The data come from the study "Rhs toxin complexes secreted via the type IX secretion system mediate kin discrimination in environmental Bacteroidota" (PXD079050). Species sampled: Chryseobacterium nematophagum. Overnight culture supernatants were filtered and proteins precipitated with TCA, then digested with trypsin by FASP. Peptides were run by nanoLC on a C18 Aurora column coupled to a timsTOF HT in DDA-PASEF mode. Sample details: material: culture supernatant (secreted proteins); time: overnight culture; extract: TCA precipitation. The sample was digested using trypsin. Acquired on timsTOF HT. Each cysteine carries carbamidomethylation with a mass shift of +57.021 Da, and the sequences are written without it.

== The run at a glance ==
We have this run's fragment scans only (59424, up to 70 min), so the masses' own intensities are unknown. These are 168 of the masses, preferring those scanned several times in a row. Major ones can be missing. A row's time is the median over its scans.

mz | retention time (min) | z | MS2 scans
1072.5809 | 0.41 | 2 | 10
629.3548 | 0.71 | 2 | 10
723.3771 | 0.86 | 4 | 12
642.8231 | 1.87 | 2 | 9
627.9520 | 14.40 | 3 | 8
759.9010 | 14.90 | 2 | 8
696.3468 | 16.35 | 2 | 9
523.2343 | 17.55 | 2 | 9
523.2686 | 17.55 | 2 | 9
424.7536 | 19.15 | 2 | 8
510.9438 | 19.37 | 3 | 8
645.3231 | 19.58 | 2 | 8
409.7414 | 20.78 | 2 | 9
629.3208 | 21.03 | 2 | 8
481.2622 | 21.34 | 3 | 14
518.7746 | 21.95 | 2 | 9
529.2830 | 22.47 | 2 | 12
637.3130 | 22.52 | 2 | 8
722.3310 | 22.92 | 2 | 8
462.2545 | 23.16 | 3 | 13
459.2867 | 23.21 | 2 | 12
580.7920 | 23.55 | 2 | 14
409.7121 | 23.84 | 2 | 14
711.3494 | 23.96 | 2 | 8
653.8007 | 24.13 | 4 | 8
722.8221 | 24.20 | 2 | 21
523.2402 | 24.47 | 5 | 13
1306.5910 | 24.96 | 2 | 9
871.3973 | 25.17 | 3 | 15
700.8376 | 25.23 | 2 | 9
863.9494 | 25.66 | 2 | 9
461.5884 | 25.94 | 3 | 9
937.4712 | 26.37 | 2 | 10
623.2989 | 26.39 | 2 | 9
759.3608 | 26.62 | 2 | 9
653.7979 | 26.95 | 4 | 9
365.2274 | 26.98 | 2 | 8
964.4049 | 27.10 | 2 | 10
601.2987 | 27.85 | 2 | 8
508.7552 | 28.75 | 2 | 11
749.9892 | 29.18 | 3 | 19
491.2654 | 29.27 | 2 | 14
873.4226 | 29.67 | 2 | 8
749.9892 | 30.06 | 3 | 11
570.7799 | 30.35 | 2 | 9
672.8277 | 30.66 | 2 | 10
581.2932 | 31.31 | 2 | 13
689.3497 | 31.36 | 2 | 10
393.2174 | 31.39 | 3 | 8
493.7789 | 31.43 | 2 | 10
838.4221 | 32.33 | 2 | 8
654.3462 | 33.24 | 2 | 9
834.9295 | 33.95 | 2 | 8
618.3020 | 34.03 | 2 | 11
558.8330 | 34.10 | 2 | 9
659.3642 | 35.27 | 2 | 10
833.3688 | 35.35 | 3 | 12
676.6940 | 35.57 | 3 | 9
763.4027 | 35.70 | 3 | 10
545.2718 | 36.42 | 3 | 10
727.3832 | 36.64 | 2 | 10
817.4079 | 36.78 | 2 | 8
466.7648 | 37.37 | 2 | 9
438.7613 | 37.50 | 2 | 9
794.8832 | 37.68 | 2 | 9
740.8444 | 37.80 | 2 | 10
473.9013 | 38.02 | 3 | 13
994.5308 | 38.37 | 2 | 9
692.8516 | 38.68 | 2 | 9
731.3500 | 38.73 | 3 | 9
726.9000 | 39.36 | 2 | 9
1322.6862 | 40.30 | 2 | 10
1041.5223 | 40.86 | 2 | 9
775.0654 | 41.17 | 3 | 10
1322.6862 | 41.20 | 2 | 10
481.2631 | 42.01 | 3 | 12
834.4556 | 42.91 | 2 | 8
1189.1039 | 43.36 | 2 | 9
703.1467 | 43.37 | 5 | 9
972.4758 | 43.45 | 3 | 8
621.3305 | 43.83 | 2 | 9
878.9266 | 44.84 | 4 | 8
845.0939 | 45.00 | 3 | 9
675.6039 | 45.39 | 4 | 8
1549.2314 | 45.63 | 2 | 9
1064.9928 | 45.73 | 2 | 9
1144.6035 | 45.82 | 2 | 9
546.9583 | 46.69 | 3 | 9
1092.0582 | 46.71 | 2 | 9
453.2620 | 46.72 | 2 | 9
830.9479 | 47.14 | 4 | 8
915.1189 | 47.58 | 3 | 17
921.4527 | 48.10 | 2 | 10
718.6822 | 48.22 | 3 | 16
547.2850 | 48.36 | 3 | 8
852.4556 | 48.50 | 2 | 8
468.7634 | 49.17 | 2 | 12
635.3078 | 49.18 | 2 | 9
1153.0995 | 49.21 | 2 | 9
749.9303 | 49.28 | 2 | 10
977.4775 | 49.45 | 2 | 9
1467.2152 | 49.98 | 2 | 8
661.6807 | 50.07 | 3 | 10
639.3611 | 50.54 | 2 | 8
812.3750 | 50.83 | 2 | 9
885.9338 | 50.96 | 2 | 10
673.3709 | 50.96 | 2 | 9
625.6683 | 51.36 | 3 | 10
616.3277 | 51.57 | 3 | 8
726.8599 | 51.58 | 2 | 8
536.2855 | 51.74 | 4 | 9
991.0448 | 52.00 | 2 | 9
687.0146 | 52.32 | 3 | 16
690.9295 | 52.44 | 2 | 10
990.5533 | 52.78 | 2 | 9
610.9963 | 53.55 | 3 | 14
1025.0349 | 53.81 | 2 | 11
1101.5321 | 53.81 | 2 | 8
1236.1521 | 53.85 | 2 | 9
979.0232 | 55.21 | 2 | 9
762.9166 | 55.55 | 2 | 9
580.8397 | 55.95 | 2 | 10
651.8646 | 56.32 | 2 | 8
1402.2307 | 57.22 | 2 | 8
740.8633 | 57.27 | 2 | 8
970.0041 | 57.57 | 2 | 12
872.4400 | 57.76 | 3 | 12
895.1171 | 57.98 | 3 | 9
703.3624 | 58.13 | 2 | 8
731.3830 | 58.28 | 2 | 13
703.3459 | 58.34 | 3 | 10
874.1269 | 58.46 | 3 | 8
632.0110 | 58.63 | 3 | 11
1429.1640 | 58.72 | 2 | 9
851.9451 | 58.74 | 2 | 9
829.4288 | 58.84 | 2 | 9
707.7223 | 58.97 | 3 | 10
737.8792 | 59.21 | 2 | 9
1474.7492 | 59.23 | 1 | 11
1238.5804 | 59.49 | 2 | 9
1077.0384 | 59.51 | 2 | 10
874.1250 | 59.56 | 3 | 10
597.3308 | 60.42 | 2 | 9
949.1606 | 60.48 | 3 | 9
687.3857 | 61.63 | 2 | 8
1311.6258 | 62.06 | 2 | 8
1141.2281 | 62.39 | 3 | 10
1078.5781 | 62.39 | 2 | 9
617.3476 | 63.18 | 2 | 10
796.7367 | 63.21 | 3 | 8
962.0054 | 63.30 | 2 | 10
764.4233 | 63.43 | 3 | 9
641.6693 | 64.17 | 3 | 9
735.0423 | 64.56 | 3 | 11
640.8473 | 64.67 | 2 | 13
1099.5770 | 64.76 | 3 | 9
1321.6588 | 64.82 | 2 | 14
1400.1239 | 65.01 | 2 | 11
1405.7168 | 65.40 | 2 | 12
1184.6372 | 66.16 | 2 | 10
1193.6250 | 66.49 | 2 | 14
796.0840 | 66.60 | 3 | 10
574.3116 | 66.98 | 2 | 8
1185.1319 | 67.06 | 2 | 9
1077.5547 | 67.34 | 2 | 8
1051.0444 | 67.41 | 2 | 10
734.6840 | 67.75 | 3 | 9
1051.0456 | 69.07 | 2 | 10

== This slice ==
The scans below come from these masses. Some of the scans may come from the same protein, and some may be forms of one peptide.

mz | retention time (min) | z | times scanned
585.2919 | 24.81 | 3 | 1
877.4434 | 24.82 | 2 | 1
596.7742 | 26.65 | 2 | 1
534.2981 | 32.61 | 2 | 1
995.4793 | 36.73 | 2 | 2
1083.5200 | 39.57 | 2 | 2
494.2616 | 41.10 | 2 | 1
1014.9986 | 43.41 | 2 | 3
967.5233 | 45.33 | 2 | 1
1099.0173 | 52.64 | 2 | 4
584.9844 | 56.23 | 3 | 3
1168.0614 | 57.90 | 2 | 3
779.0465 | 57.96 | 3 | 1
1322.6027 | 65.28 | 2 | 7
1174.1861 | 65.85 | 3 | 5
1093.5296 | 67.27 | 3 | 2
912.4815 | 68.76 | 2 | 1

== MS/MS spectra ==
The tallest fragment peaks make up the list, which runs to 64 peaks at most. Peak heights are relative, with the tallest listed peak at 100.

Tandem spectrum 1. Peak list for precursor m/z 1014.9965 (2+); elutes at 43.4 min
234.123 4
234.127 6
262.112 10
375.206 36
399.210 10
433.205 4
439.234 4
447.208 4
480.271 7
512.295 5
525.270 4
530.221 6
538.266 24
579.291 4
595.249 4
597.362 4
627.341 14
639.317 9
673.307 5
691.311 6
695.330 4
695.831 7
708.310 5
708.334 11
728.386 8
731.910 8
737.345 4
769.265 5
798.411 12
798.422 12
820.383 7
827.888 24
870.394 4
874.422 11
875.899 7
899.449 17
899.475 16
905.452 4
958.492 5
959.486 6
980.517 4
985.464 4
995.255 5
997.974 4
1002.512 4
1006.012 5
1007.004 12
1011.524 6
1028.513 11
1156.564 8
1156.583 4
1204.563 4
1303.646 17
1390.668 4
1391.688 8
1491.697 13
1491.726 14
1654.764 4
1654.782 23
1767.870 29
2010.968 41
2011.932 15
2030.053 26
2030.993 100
Matched peaks:
  399.210 y3
  512.295 y4
  798.422 y7
  899.475 y8
  1028.513 y9
  1156.564 y10
  1303.646 y11
  1390.668 y12
  695.831 y12 2+
  1491.726 y13
  1654.782 y14
  827.888 y14 2+
  1767.870 y15
  375.206 b3
  538.266 b4
  639.317 b5
  737.345 y13-H2O 2+
  708.334 b6-H2O
  234.123 a2
  525.270 internal FIYT
Top candidate: NFIYTSFQETATNISHR
How sure: 99%
Alternative assignments: -

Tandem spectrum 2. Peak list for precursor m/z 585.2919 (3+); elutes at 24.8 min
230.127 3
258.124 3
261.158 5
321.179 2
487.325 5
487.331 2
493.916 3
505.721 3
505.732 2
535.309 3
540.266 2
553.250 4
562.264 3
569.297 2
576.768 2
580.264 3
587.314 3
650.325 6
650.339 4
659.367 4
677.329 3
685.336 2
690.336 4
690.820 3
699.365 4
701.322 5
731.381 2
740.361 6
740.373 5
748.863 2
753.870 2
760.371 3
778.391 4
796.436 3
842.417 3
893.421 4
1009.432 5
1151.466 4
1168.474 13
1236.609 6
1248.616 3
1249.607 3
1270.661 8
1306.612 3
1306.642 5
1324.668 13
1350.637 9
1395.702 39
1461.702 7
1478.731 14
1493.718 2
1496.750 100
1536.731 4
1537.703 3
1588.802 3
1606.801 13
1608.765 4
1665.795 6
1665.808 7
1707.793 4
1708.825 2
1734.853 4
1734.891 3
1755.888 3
Matched peaks:
  261.158 y2
  487.325 y4
  659.367 y6
  796.436 y7
  1324.668 y11
  1395.702 y12
  1496.750 y13
  258.124 b2
  576.768 b10 2+
  690.820 b12 2+
  1493.718 b13
  1306.642 y11-H2O
  1478.731 y13-H2O
  740.361 y13-NH3 2+
  1665.795 y14-NH3
  230.127 a2
Top candidate: AWTAEENRHGDLLNK
How sure: 99%
Alternative assignments: -

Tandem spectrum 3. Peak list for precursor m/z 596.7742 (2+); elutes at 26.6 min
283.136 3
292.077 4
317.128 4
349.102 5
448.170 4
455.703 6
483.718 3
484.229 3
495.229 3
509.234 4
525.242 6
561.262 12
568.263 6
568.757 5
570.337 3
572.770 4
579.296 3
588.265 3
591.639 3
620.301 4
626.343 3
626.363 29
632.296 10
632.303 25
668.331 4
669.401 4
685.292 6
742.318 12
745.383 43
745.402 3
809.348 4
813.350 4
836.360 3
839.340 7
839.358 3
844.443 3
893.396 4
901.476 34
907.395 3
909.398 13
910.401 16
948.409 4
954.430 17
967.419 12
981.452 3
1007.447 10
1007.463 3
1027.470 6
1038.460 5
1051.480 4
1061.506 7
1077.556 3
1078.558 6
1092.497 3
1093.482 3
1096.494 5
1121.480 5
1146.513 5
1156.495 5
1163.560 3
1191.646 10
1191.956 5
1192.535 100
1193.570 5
Matched peaks:
  632.303 y6
  745.383 y7
  844.443 y8
  901.476 y9
  1061.506 y10
  292.077 b2
  349.102 b3
  448.170 b4
  561.262 b5
  632.296 b6
  588.265 prec-NH3 2+
  317.128 internal CGV
Top candidate: MCGVIAADEAR
How sure: 99%
Alternative assignments: -

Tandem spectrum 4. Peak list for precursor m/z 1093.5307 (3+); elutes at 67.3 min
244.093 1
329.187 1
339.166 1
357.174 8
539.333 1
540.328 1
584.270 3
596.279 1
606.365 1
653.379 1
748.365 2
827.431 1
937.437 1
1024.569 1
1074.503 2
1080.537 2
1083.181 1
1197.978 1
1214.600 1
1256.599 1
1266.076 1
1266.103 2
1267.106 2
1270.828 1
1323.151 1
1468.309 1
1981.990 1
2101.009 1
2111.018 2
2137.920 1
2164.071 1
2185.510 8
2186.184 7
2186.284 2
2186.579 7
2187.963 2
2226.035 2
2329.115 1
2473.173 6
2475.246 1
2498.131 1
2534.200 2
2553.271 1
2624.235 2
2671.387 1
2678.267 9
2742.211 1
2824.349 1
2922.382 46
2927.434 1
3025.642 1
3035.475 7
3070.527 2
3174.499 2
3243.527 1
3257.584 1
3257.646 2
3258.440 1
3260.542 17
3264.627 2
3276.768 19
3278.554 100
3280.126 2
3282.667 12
Matched peaks:
  539.333 y5
  653.379 y6
  1981.990 y17
  2111.018 y18
  2226.035 y19
  1266.103 y22 2+
  2678.267 y23
  2922.382 y25
  3035.475 y26
  244.093 b2
  357.174 b3
  748.365 b6
  2498.131 b21
  339.166 b3-H2O
  584.270 b5-NH3
  329.187 a3
  3278.554 prec
Top candidate: QDIPFFGFTDEQISDYMSNVYKNPPLRG
How sure: 90%
Alternative assignments: -

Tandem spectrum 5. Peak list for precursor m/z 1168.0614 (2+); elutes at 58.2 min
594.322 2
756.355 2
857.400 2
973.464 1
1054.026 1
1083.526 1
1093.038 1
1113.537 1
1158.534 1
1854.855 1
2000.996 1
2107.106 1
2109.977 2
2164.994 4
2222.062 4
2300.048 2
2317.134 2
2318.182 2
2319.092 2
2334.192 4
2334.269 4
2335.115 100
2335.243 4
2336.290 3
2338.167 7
Matched peaks:
  756.355 y7
  857.400 y8
  2164.994 y21
  973.464 b10
  2335.115 prec
Top candidate: IGPFGDDASLFSSALTYTSGSNK
How sure: 60%
Alternative assignments: -

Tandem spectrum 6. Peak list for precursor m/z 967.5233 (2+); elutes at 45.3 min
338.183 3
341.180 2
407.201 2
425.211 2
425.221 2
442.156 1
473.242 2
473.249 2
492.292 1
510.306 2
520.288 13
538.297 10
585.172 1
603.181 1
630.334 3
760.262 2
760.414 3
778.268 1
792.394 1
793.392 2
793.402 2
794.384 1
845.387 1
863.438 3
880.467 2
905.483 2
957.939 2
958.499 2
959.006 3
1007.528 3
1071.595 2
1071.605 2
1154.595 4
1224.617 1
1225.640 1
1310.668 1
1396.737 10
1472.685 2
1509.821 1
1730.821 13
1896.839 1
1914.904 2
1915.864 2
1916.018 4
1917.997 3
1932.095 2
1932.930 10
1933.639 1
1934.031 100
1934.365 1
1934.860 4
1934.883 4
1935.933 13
Matched peaks:
  760.414 y7
  1071.595 y10
  1396.737 y13
  1509.821 y14
  338.183 b3
  425.211 b4
  538.297 b5
  863.438 b8
  880.467 b17 2+
  407.201 b4-H2O
  520.288 b5-H2O
  510.306 a5
  958.499 prec-H2O 2+
  959.006 prec-NH3 2+
  1934.031 prec
Top candidate: SHLSIPNNPTLGGVLQMR
How sure: 90%
Alternative assignments: -

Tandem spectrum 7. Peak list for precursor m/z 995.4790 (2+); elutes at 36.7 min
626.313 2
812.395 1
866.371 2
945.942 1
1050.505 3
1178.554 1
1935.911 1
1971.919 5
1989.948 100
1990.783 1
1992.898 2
Matched peaks:
  866.371 y8
  1050.505 y10
  1178.554 y11
  945.942 y17 2+
  626.313 b6
  812.395 b7
  1989.948 prec
Top candidate: VPTQAEWQALNSCSSVGR
How sure: 90%
Alternative assignments: -

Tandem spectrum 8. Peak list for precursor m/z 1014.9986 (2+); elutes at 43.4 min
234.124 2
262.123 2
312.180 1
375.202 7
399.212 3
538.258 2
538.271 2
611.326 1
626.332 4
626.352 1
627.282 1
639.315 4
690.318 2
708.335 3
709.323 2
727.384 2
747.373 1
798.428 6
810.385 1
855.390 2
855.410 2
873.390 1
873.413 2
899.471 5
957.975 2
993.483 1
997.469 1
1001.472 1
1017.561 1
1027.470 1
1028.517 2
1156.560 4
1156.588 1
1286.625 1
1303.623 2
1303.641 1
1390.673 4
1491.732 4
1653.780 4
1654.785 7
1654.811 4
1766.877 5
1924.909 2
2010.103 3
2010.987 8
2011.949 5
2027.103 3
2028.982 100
The same precursor as scan 1 and at about the same time. Recurring here: scan 1's y7, y8, y9, y10, y11, y12, y13 and y14.
Matched peaks:
  312.180 y2
  399.212 y3
  626.332 y5
  727.384 y6
  798.428 y7
  899.471 y8
  1028.517 y9
  1156.560 y10
  1303.641 y11
  1390.673 y12
  1491.732 y13
  1654.785 y14
  957.975 y16 2+
  262.123 b2
  375.202 b3
  538.271 b4
  639.315 b5
  873.413 b7
  1001.472 b8
  1286.625 y11-NH3
  708.335 b6-H2O
  709.323 b6-NH3
  855.410 b7-H2O
  234.124 a2
  2028.982 prec
Top candidate: NFIYTSFQETATNISHR
How sure: 99%
Alternative assignments: -

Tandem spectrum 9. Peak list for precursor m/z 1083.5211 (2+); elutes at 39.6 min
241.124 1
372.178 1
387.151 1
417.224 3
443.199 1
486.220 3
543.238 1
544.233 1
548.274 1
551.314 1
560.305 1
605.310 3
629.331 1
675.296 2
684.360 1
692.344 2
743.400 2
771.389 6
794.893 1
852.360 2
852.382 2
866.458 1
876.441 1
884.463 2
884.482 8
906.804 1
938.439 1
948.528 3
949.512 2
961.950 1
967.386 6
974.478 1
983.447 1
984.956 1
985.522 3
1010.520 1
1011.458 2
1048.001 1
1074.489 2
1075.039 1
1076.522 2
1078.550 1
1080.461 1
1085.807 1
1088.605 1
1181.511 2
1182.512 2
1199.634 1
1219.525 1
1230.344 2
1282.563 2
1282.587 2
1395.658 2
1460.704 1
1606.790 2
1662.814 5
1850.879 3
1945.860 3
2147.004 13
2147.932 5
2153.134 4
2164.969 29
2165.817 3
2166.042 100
Matched peaks:
  417.224 y4
  605.310 y6
  692.344 y7
  852.360 y8
  967.386 y9
  1080.461 y10
  1181.511 y11
  1282.563 y12
  1395.658 y13
  1662.814 y16
  1850.879 y18
  983.447 y19 2+
  771.389 b8
  884.463 b9
  985.522 b10
  1199.634 b12
  675.296 y7-NH3
  794.893 y15-NH3 2+
  486.220 b5-H2O
  543.238 b6-H2O
  866.458 b9-H2O
  1182.512 y11 isotope
Top candidate: TVDTSGPIITTLDCSSTANGR
How sure: 99%
Alternative assignments: -

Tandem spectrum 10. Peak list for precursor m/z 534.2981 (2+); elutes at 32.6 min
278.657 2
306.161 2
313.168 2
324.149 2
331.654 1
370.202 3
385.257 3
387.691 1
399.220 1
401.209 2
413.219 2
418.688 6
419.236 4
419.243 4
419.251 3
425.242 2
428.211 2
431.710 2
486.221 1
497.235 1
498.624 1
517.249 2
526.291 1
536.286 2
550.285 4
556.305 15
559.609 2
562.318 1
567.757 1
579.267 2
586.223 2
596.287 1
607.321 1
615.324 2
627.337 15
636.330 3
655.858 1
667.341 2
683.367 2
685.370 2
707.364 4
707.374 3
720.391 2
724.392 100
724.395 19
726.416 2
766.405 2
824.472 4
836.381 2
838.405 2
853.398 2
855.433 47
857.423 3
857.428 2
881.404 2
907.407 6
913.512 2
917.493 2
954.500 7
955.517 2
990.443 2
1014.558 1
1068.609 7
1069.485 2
Matched peaks:
  306.161 y2
  419.243 y3
  556.305 y4
  278.657 y4 2+
  627.337 y5
  724.392 y6
  855.433 y7
  954.500 y8
  707.364 y6-NH3
  838.405 y7-NH3
Top candidate: IVMPAHLMR
How sure: 99%
Alternative assignments: -

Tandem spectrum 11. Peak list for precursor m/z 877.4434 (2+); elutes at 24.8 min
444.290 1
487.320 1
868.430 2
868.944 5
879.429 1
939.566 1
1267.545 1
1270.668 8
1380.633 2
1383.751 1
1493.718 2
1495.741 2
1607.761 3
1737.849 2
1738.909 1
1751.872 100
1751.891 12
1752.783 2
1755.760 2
Matched peaks:
  1267.545 b11
  1380.633 b12
  1493.718 b13
  1607.761 b14
  868.430 prec-H2O 2+
Top candidate: AWTAEENRHGDLLNK
How sure: 90%
Alternative assignments: -

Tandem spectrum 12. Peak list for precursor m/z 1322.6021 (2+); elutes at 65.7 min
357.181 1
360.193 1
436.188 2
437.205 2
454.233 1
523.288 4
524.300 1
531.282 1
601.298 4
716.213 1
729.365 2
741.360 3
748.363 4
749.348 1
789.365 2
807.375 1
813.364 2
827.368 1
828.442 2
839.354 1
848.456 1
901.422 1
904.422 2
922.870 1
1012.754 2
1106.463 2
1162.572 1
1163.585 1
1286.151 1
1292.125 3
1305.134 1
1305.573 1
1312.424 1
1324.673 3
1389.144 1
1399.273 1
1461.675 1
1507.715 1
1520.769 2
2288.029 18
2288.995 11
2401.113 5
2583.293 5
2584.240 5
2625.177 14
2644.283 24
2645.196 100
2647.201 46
Against scan 4, this peptide measures about 634.38 Da lighter. Recurring here: that scan's b3 and b6. Moved by the same mass: scan 4's y25 to 2288.029 (y19 here), y26 to 2401.113 (y20 here).
Matched peaks:
  523.288 y4
  741.360 y6
  904.422 y7
  1106.463 y9
  2288.029 y19
  2401.113 y20
  357.181 b3
  454.233 b4
  601.298 b5
  748.363 b6
  437.205 b4-NH3
Top candidate: QDIPFFGFTDEQISDYMSNVYK
How sure: 90%
Alternative assignments: -

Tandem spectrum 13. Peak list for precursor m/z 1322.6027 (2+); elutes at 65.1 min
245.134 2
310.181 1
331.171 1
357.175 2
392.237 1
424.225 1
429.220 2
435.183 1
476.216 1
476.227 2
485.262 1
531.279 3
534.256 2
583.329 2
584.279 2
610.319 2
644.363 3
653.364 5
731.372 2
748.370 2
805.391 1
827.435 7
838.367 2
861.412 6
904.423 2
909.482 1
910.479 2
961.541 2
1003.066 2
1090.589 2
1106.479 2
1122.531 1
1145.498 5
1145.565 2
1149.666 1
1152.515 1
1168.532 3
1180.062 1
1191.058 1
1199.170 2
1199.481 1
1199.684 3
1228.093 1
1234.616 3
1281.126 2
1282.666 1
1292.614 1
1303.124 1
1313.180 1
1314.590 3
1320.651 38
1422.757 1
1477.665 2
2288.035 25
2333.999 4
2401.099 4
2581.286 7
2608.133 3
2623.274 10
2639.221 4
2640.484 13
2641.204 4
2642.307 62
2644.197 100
Same precursor as scan 12. Shared peaks include that scan's b3, b6, y7, y9, y19 and y20.
Matched peaks:
  310.181 y2
  610.319 y5
  904.423 y7
  1106.479 y9
  2288.035 y19
  2401.099 y20
  357.175 b3
  748.370 b6
  805.391 b7
  1168.532 b10
  838.367 y14-NH3 2+
  584.279 b5-NH3
  2644.197 prec
Top candidate: QDIPFFGFTDEQISDYMSNVYK
How sure: 90%
Alternative assignments: -
Likely interfering peptide: ATFDVNNVNFTDLTELGFLDTPAK (2+, m/z 1321.66): y5 531.279, b5 534.256, y6 644.363, b8 861.412, y9 961.541

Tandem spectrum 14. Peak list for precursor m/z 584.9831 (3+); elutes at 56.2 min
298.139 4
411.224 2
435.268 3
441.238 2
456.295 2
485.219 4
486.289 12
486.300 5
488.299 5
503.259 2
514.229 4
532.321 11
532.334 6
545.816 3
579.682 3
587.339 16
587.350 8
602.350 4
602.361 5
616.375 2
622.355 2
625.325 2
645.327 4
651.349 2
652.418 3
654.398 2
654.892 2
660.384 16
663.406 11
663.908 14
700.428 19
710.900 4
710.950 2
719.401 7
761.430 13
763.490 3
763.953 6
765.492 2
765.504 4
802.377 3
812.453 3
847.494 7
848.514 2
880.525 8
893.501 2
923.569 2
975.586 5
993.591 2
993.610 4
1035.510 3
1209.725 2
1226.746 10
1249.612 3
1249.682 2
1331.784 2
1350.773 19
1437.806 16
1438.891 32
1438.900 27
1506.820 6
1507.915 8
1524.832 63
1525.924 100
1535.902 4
Matched peaks:
  486.289 y4
  587.339 y5
  700.428 y6
  847.494 y7
  975.586 y8
  488.299 y8 2+
  545.816 y9 2+
  602.350 y10 2+
  1350.773 y11
  1437.806 y12
  719.401 y12 2+
  1524.832 y13
  812.453 y14 2+
  710.900 y12-NH3 2+
  1506.820 y13-H2O
  298.139 b3-H2O
  645.327 b6-H2O
  1035.510 b9-H2O
  625.325 b11-H2O 2+
  441.238 internal TPIE
Top candidate: EVSSFLDKFLTPIEK
How sure: 99%
Alternative assignments: -

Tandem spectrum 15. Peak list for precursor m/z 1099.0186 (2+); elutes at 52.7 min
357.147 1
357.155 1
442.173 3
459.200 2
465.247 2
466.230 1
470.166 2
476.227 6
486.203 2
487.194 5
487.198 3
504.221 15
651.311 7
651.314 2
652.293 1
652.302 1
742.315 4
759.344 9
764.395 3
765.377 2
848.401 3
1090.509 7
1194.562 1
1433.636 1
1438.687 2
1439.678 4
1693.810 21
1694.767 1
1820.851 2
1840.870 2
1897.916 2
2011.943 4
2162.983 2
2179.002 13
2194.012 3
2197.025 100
Matched peaks:
  465.247 y4
  651.311 y6
  764.395 y7
  1194.562 y11
  1438.687 y13
  1693.810 y16
  1840.870 y17
  1897.916 y18
  2011.943 y19
  357.155 b4
  504.221 b5
  759.344 b8
  1433.636 b14
  487.194 b5-NH3
  742.315 b8-NH3
  476.227 a5
  2197.025 prec
  1439.678 y13 isotope
Top candidate: NANGFPGTPFSDEVIGEFNGK
How sure: 99%
Alternative assignments: -

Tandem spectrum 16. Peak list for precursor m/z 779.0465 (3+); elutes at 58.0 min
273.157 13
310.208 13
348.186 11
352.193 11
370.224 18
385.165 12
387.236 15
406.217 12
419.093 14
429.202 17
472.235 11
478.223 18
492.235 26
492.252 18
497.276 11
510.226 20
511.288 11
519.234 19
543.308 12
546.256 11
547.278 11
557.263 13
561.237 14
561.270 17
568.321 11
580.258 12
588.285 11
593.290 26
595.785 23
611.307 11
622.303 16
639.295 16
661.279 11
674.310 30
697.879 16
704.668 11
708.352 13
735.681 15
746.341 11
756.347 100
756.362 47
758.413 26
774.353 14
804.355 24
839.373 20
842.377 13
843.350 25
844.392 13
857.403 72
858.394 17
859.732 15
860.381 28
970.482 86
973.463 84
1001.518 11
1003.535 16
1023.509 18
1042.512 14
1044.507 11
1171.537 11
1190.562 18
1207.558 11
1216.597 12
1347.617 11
Matched peaks:
  348.186 y3
  492.235 y5
  593.290 y6
  756.347 y7
  857.403 y8
  429.202 y8 2+
  970.482 y9
  860.381 b9
  973.463 b10
  1207.558 b12
  839.373 y8-H2O
  1023.509 y10-H2O
  842.377 b9-H2O
  1347.617 b14-H2O
Top candidate: IGPFGDDASLFSSALTYTSGSNK
How sure: 90%
Alternative assignments: -

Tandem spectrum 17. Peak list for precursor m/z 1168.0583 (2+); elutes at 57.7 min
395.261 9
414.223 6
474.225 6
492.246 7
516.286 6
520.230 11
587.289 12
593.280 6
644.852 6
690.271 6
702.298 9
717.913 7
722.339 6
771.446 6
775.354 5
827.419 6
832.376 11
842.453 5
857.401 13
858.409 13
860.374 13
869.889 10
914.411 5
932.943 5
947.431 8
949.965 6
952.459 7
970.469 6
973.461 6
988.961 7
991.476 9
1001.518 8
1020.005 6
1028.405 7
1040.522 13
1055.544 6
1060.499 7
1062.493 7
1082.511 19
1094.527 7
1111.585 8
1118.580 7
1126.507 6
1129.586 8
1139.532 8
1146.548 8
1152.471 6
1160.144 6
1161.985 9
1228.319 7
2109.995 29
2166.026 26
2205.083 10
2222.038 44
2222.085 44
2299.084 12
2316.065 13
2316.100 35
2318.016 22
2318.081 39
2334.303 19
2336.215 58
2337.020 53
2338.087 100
The same neutral mass as scan 16, in a different charge state and at about the same time. The peaks in common include scan 16's b9, b10, y5, y6, y8 and y9.
Matched peaks:
  492.246 y5
  593.280 y6
  857.401 y8
  970.469 y9
  2222.038 y22
  587.289 b6
  702.298 b7
  860.374 b9
  973.461 b10
  474.225 y5-H2O
  952.459 y9-H2O
  858.409 y8 isotope
Top candidate: IGPFGDDASLFSSALTYTSGSNK
How sure: 90%
Alternative assignments: -

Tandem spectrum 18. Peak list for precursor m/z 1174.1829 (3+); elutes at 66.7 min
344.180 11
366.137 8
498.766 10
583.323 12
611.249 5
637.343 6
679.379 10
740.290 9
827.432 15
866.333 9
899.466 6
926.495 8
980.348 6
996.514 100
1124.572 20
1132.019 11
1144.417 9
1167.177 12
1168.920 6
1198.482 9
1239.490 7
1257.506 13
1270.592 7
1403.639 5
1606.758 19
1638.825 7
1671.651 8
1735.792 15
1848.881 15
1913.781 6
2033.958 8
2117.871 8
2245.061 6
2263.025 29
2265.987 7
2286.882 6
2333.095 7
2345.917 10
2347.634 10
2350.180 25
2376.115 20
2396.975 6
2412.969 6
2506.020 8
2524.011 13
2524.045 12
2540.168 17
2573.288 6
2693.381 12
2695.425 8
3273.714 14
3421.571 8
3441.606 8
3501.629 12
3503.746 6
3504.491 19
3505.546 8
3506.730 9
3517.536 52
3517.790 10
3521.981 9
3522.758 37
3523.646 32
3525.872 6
Matched peaks: nothing assigned
Top candidate: no reliable match
Seems to contain ions of: ESFSNDWDYIDNGQIEGFDYQPGYEYVLR (3+, m/z 1173.85): y5 679.379, b7 866.333, y7 899.466, y8 996.514, y9 1124.572, b9 1144.417, b10 1257.506, y13 1606.758, b14 1671.651, y14 1735.792, y15 1848.881, b16 1913.781, y17 2033.958, b18 2117.871, y19 2263.025, y20 2376.115, b21 2524.011

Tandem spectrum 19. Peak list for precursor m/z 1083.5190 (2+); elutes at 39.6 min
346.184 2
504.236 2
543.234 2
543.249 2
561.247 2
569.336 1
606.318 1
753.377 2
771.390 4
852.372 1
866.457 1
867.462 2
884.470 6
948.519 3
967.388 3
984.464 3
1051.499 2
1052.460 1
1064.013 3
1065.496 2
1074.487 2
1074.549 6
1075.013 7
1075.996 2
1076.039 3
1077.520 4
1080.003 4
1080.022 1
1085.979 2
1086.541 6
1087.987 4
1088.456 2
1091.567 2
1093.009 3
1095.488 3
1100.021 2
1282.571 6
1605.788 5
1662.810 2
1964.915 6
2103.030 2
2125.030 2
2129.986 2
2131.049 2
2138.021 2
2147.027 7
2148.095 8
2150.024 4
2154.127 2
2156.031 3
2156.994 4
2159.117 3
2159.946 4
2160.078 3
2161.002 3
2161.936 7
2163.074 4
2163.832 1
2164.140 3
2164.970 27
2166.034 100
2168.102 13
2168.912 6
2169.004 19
The same precursor as scan 9 and at about the same time. The peaks in common include that scan's b8, b9, y8, y9, y12 and y16.
Matched peaks:
  346.184 y3
  852.372 y8
  967.388 y9
  1282.571 y12
  1605.788 y15
  1662.810 y16
  504.236 b5
  561.247 b6
  771.390 b8
  884.470 b9
  543.234 b6-H2O
  753.377 b8-H2O
  866.457 b9-H2O
  1075.013 prec-NH3 2+
  2166.034 prec
Top candidate: TVDTSGPIITTLDCSSTANGR
How sure: 90%
Alternative assignments: -

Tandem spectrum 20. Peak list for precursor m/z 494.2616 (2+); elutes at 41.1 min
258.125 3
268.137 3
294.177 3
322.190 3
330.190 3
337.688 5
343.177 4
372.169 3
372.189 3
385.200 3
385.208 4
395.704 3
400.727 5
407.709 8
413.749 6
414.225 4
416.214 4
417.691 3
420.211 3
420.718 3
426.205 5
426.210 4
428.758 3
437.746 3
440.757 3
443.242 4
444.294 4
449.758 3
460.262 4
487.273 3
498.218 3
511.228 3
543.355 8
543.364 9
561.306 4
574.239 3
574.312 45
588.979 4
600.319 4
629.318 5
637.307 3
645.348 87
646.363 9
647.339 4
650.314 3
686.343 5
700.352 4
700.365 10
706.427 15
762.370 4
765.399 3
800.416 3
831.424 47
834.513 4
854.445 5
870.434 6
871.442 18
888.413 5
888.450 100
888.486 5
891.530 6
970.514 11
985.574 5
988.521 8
Matched peaks:
  460.262 y3
  574.312 y4
  645.348 y5
  831.424 y6
  416.214 y6 2+
  888.450 y7
  343.177 b3
  443.242 y3-NH3
  407.709 y6-NH3 2+
  511.228 b5-NH3
  258.125 internal WA
  372.169 internal WAN
Top candidate: VGWANWVR
How sure: 99%
Alternative assignments: -

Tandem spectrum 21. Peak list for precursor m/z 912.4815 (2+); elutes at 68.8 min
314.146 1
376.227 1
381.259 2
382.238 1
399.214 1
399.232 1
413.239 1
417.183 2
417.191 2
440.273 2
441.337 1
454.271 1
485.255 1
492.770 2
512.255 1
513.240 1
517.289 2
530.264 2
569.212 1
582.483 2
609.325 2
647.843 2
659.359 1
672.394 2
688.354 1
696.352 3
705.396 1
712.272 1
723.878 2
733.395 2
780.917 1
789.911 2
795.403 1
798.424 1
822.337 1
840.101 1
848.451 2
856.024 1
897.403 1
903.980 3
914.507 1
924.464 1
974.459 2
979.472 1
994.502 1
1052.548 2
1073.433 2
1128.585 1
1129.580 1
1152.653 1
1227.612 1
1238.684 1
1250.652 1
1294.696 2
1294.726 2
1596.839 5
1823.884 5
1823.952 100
Matched peaks:
  609.325 y5
  696.352 y6
  924.464 y8
  1052.548 y9
  1294.696 y11
  647.843 y11 2+
  798.424 y14 2+
  417.183 b4
  530.264 b5
  1128.585 b10
  789.911 y14-NH3 2+
  512.255 b5-H2O
  903.980 prec-NH3 2+
  1823.952 prec
  1129.580 b10 isotope
Top candidate: EVMGILEKEVSSFLDK
How sure: 90%
Alternative assignments: -

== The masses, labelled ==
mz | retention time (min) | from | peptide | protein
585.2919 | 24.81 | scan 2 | AWTAEENRHGDLLNK | Acyl-ACP desaturase (A0A3M7LD52)
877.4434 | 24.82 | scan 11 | AWTAEENRHGDLLNK | Acyl-ACP desaturase (A0A3M7LD52)
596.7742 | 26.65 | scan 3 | MCGVIAADEAR | Acyl-ACP desaturase (A0A3M7LD52)
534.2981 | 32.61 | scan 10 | IVMPAHLMR | Acyl-ACP desaturase (A0A3M7LD52)
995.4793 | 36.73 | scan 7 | VPTQAEWQALNSCSSVGR | Uncharacterized protein (A0A3M7LGT1)
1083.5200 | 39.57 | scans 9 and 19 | TVDTSGPIITTLDCSSTANGR | Uncharacterized protein (A0A3M7LGT1)
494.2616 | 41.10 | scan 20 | VGWANWVR | Acyl-ACP desaturase (A0A3M7LD52)
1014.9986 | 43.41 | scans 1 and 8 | NFIYTSFQETATNISHR | Acyl-ACP desaturase (A0A3M7LD52)
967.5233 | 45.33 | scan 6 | SHLSIPNNPTLGGVLQMR | Uncharacterized protein (A0A3M7LGT1)
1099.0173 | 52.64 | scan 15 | NANGFPGTPFSDEVIGEFNGK | Bacteriocin (A0A3M7LAB0)
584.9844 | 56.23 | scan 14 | EVSSFLDKFLTPIEK | Acyl-ACP desaturase (A0A3M7LD52)
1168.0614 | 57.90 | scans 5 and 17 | IGPFGDDASLFSSALTYTSGSNK | Uncharacterized protein (A0A3M7LGT1)
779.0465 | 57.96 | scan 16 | IGPFGDDASLFSSALTYTSGSNK | Uncharacterized protein (A0A3M7LGT1)
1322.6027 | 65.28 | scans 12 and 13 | QDIPFFGFTDEQISDYMSNVYK | Bacteriocin (A0A3M7LAB0)
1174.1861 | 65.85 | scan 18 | no label | -
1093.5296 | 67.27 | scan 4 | QDIPFFGFTDEQISDYMSNVYKNPPLRG | Bacteriocin (A0A3M7LAB0)
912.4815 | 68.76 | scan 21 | EVMGILEKEVSSFLDK | Acyl-ACP desaturase (A0A3M7LD52)

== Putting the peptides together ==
- Scans 1, 2, 3, 8, 10, 11, 14, 20 and 21: 7 peptides of Acyl-ACP desaturase (D1632_10045, A0A3M7LD52). These scans cover residues 9-31, 98-120, 156-172, 189-199 and 231-239 of its 325 residues.
- Scans 4, 12, 13 and 15: 3 peptides of Bacteriocin (D1632_08650, A0A3M7LAB0). These scans cover residues 23-43 and 48-75 of its 75 residues.
- Scans 6, 7, 9, 16, 17 and 19: 4 peptides of Uncharacterized protein (D1632_01875, A0A3M7LGT1). These scans cover residues 258-278, 455-495 and 505-522 of its 573 residues. Scan 5 may belong here too.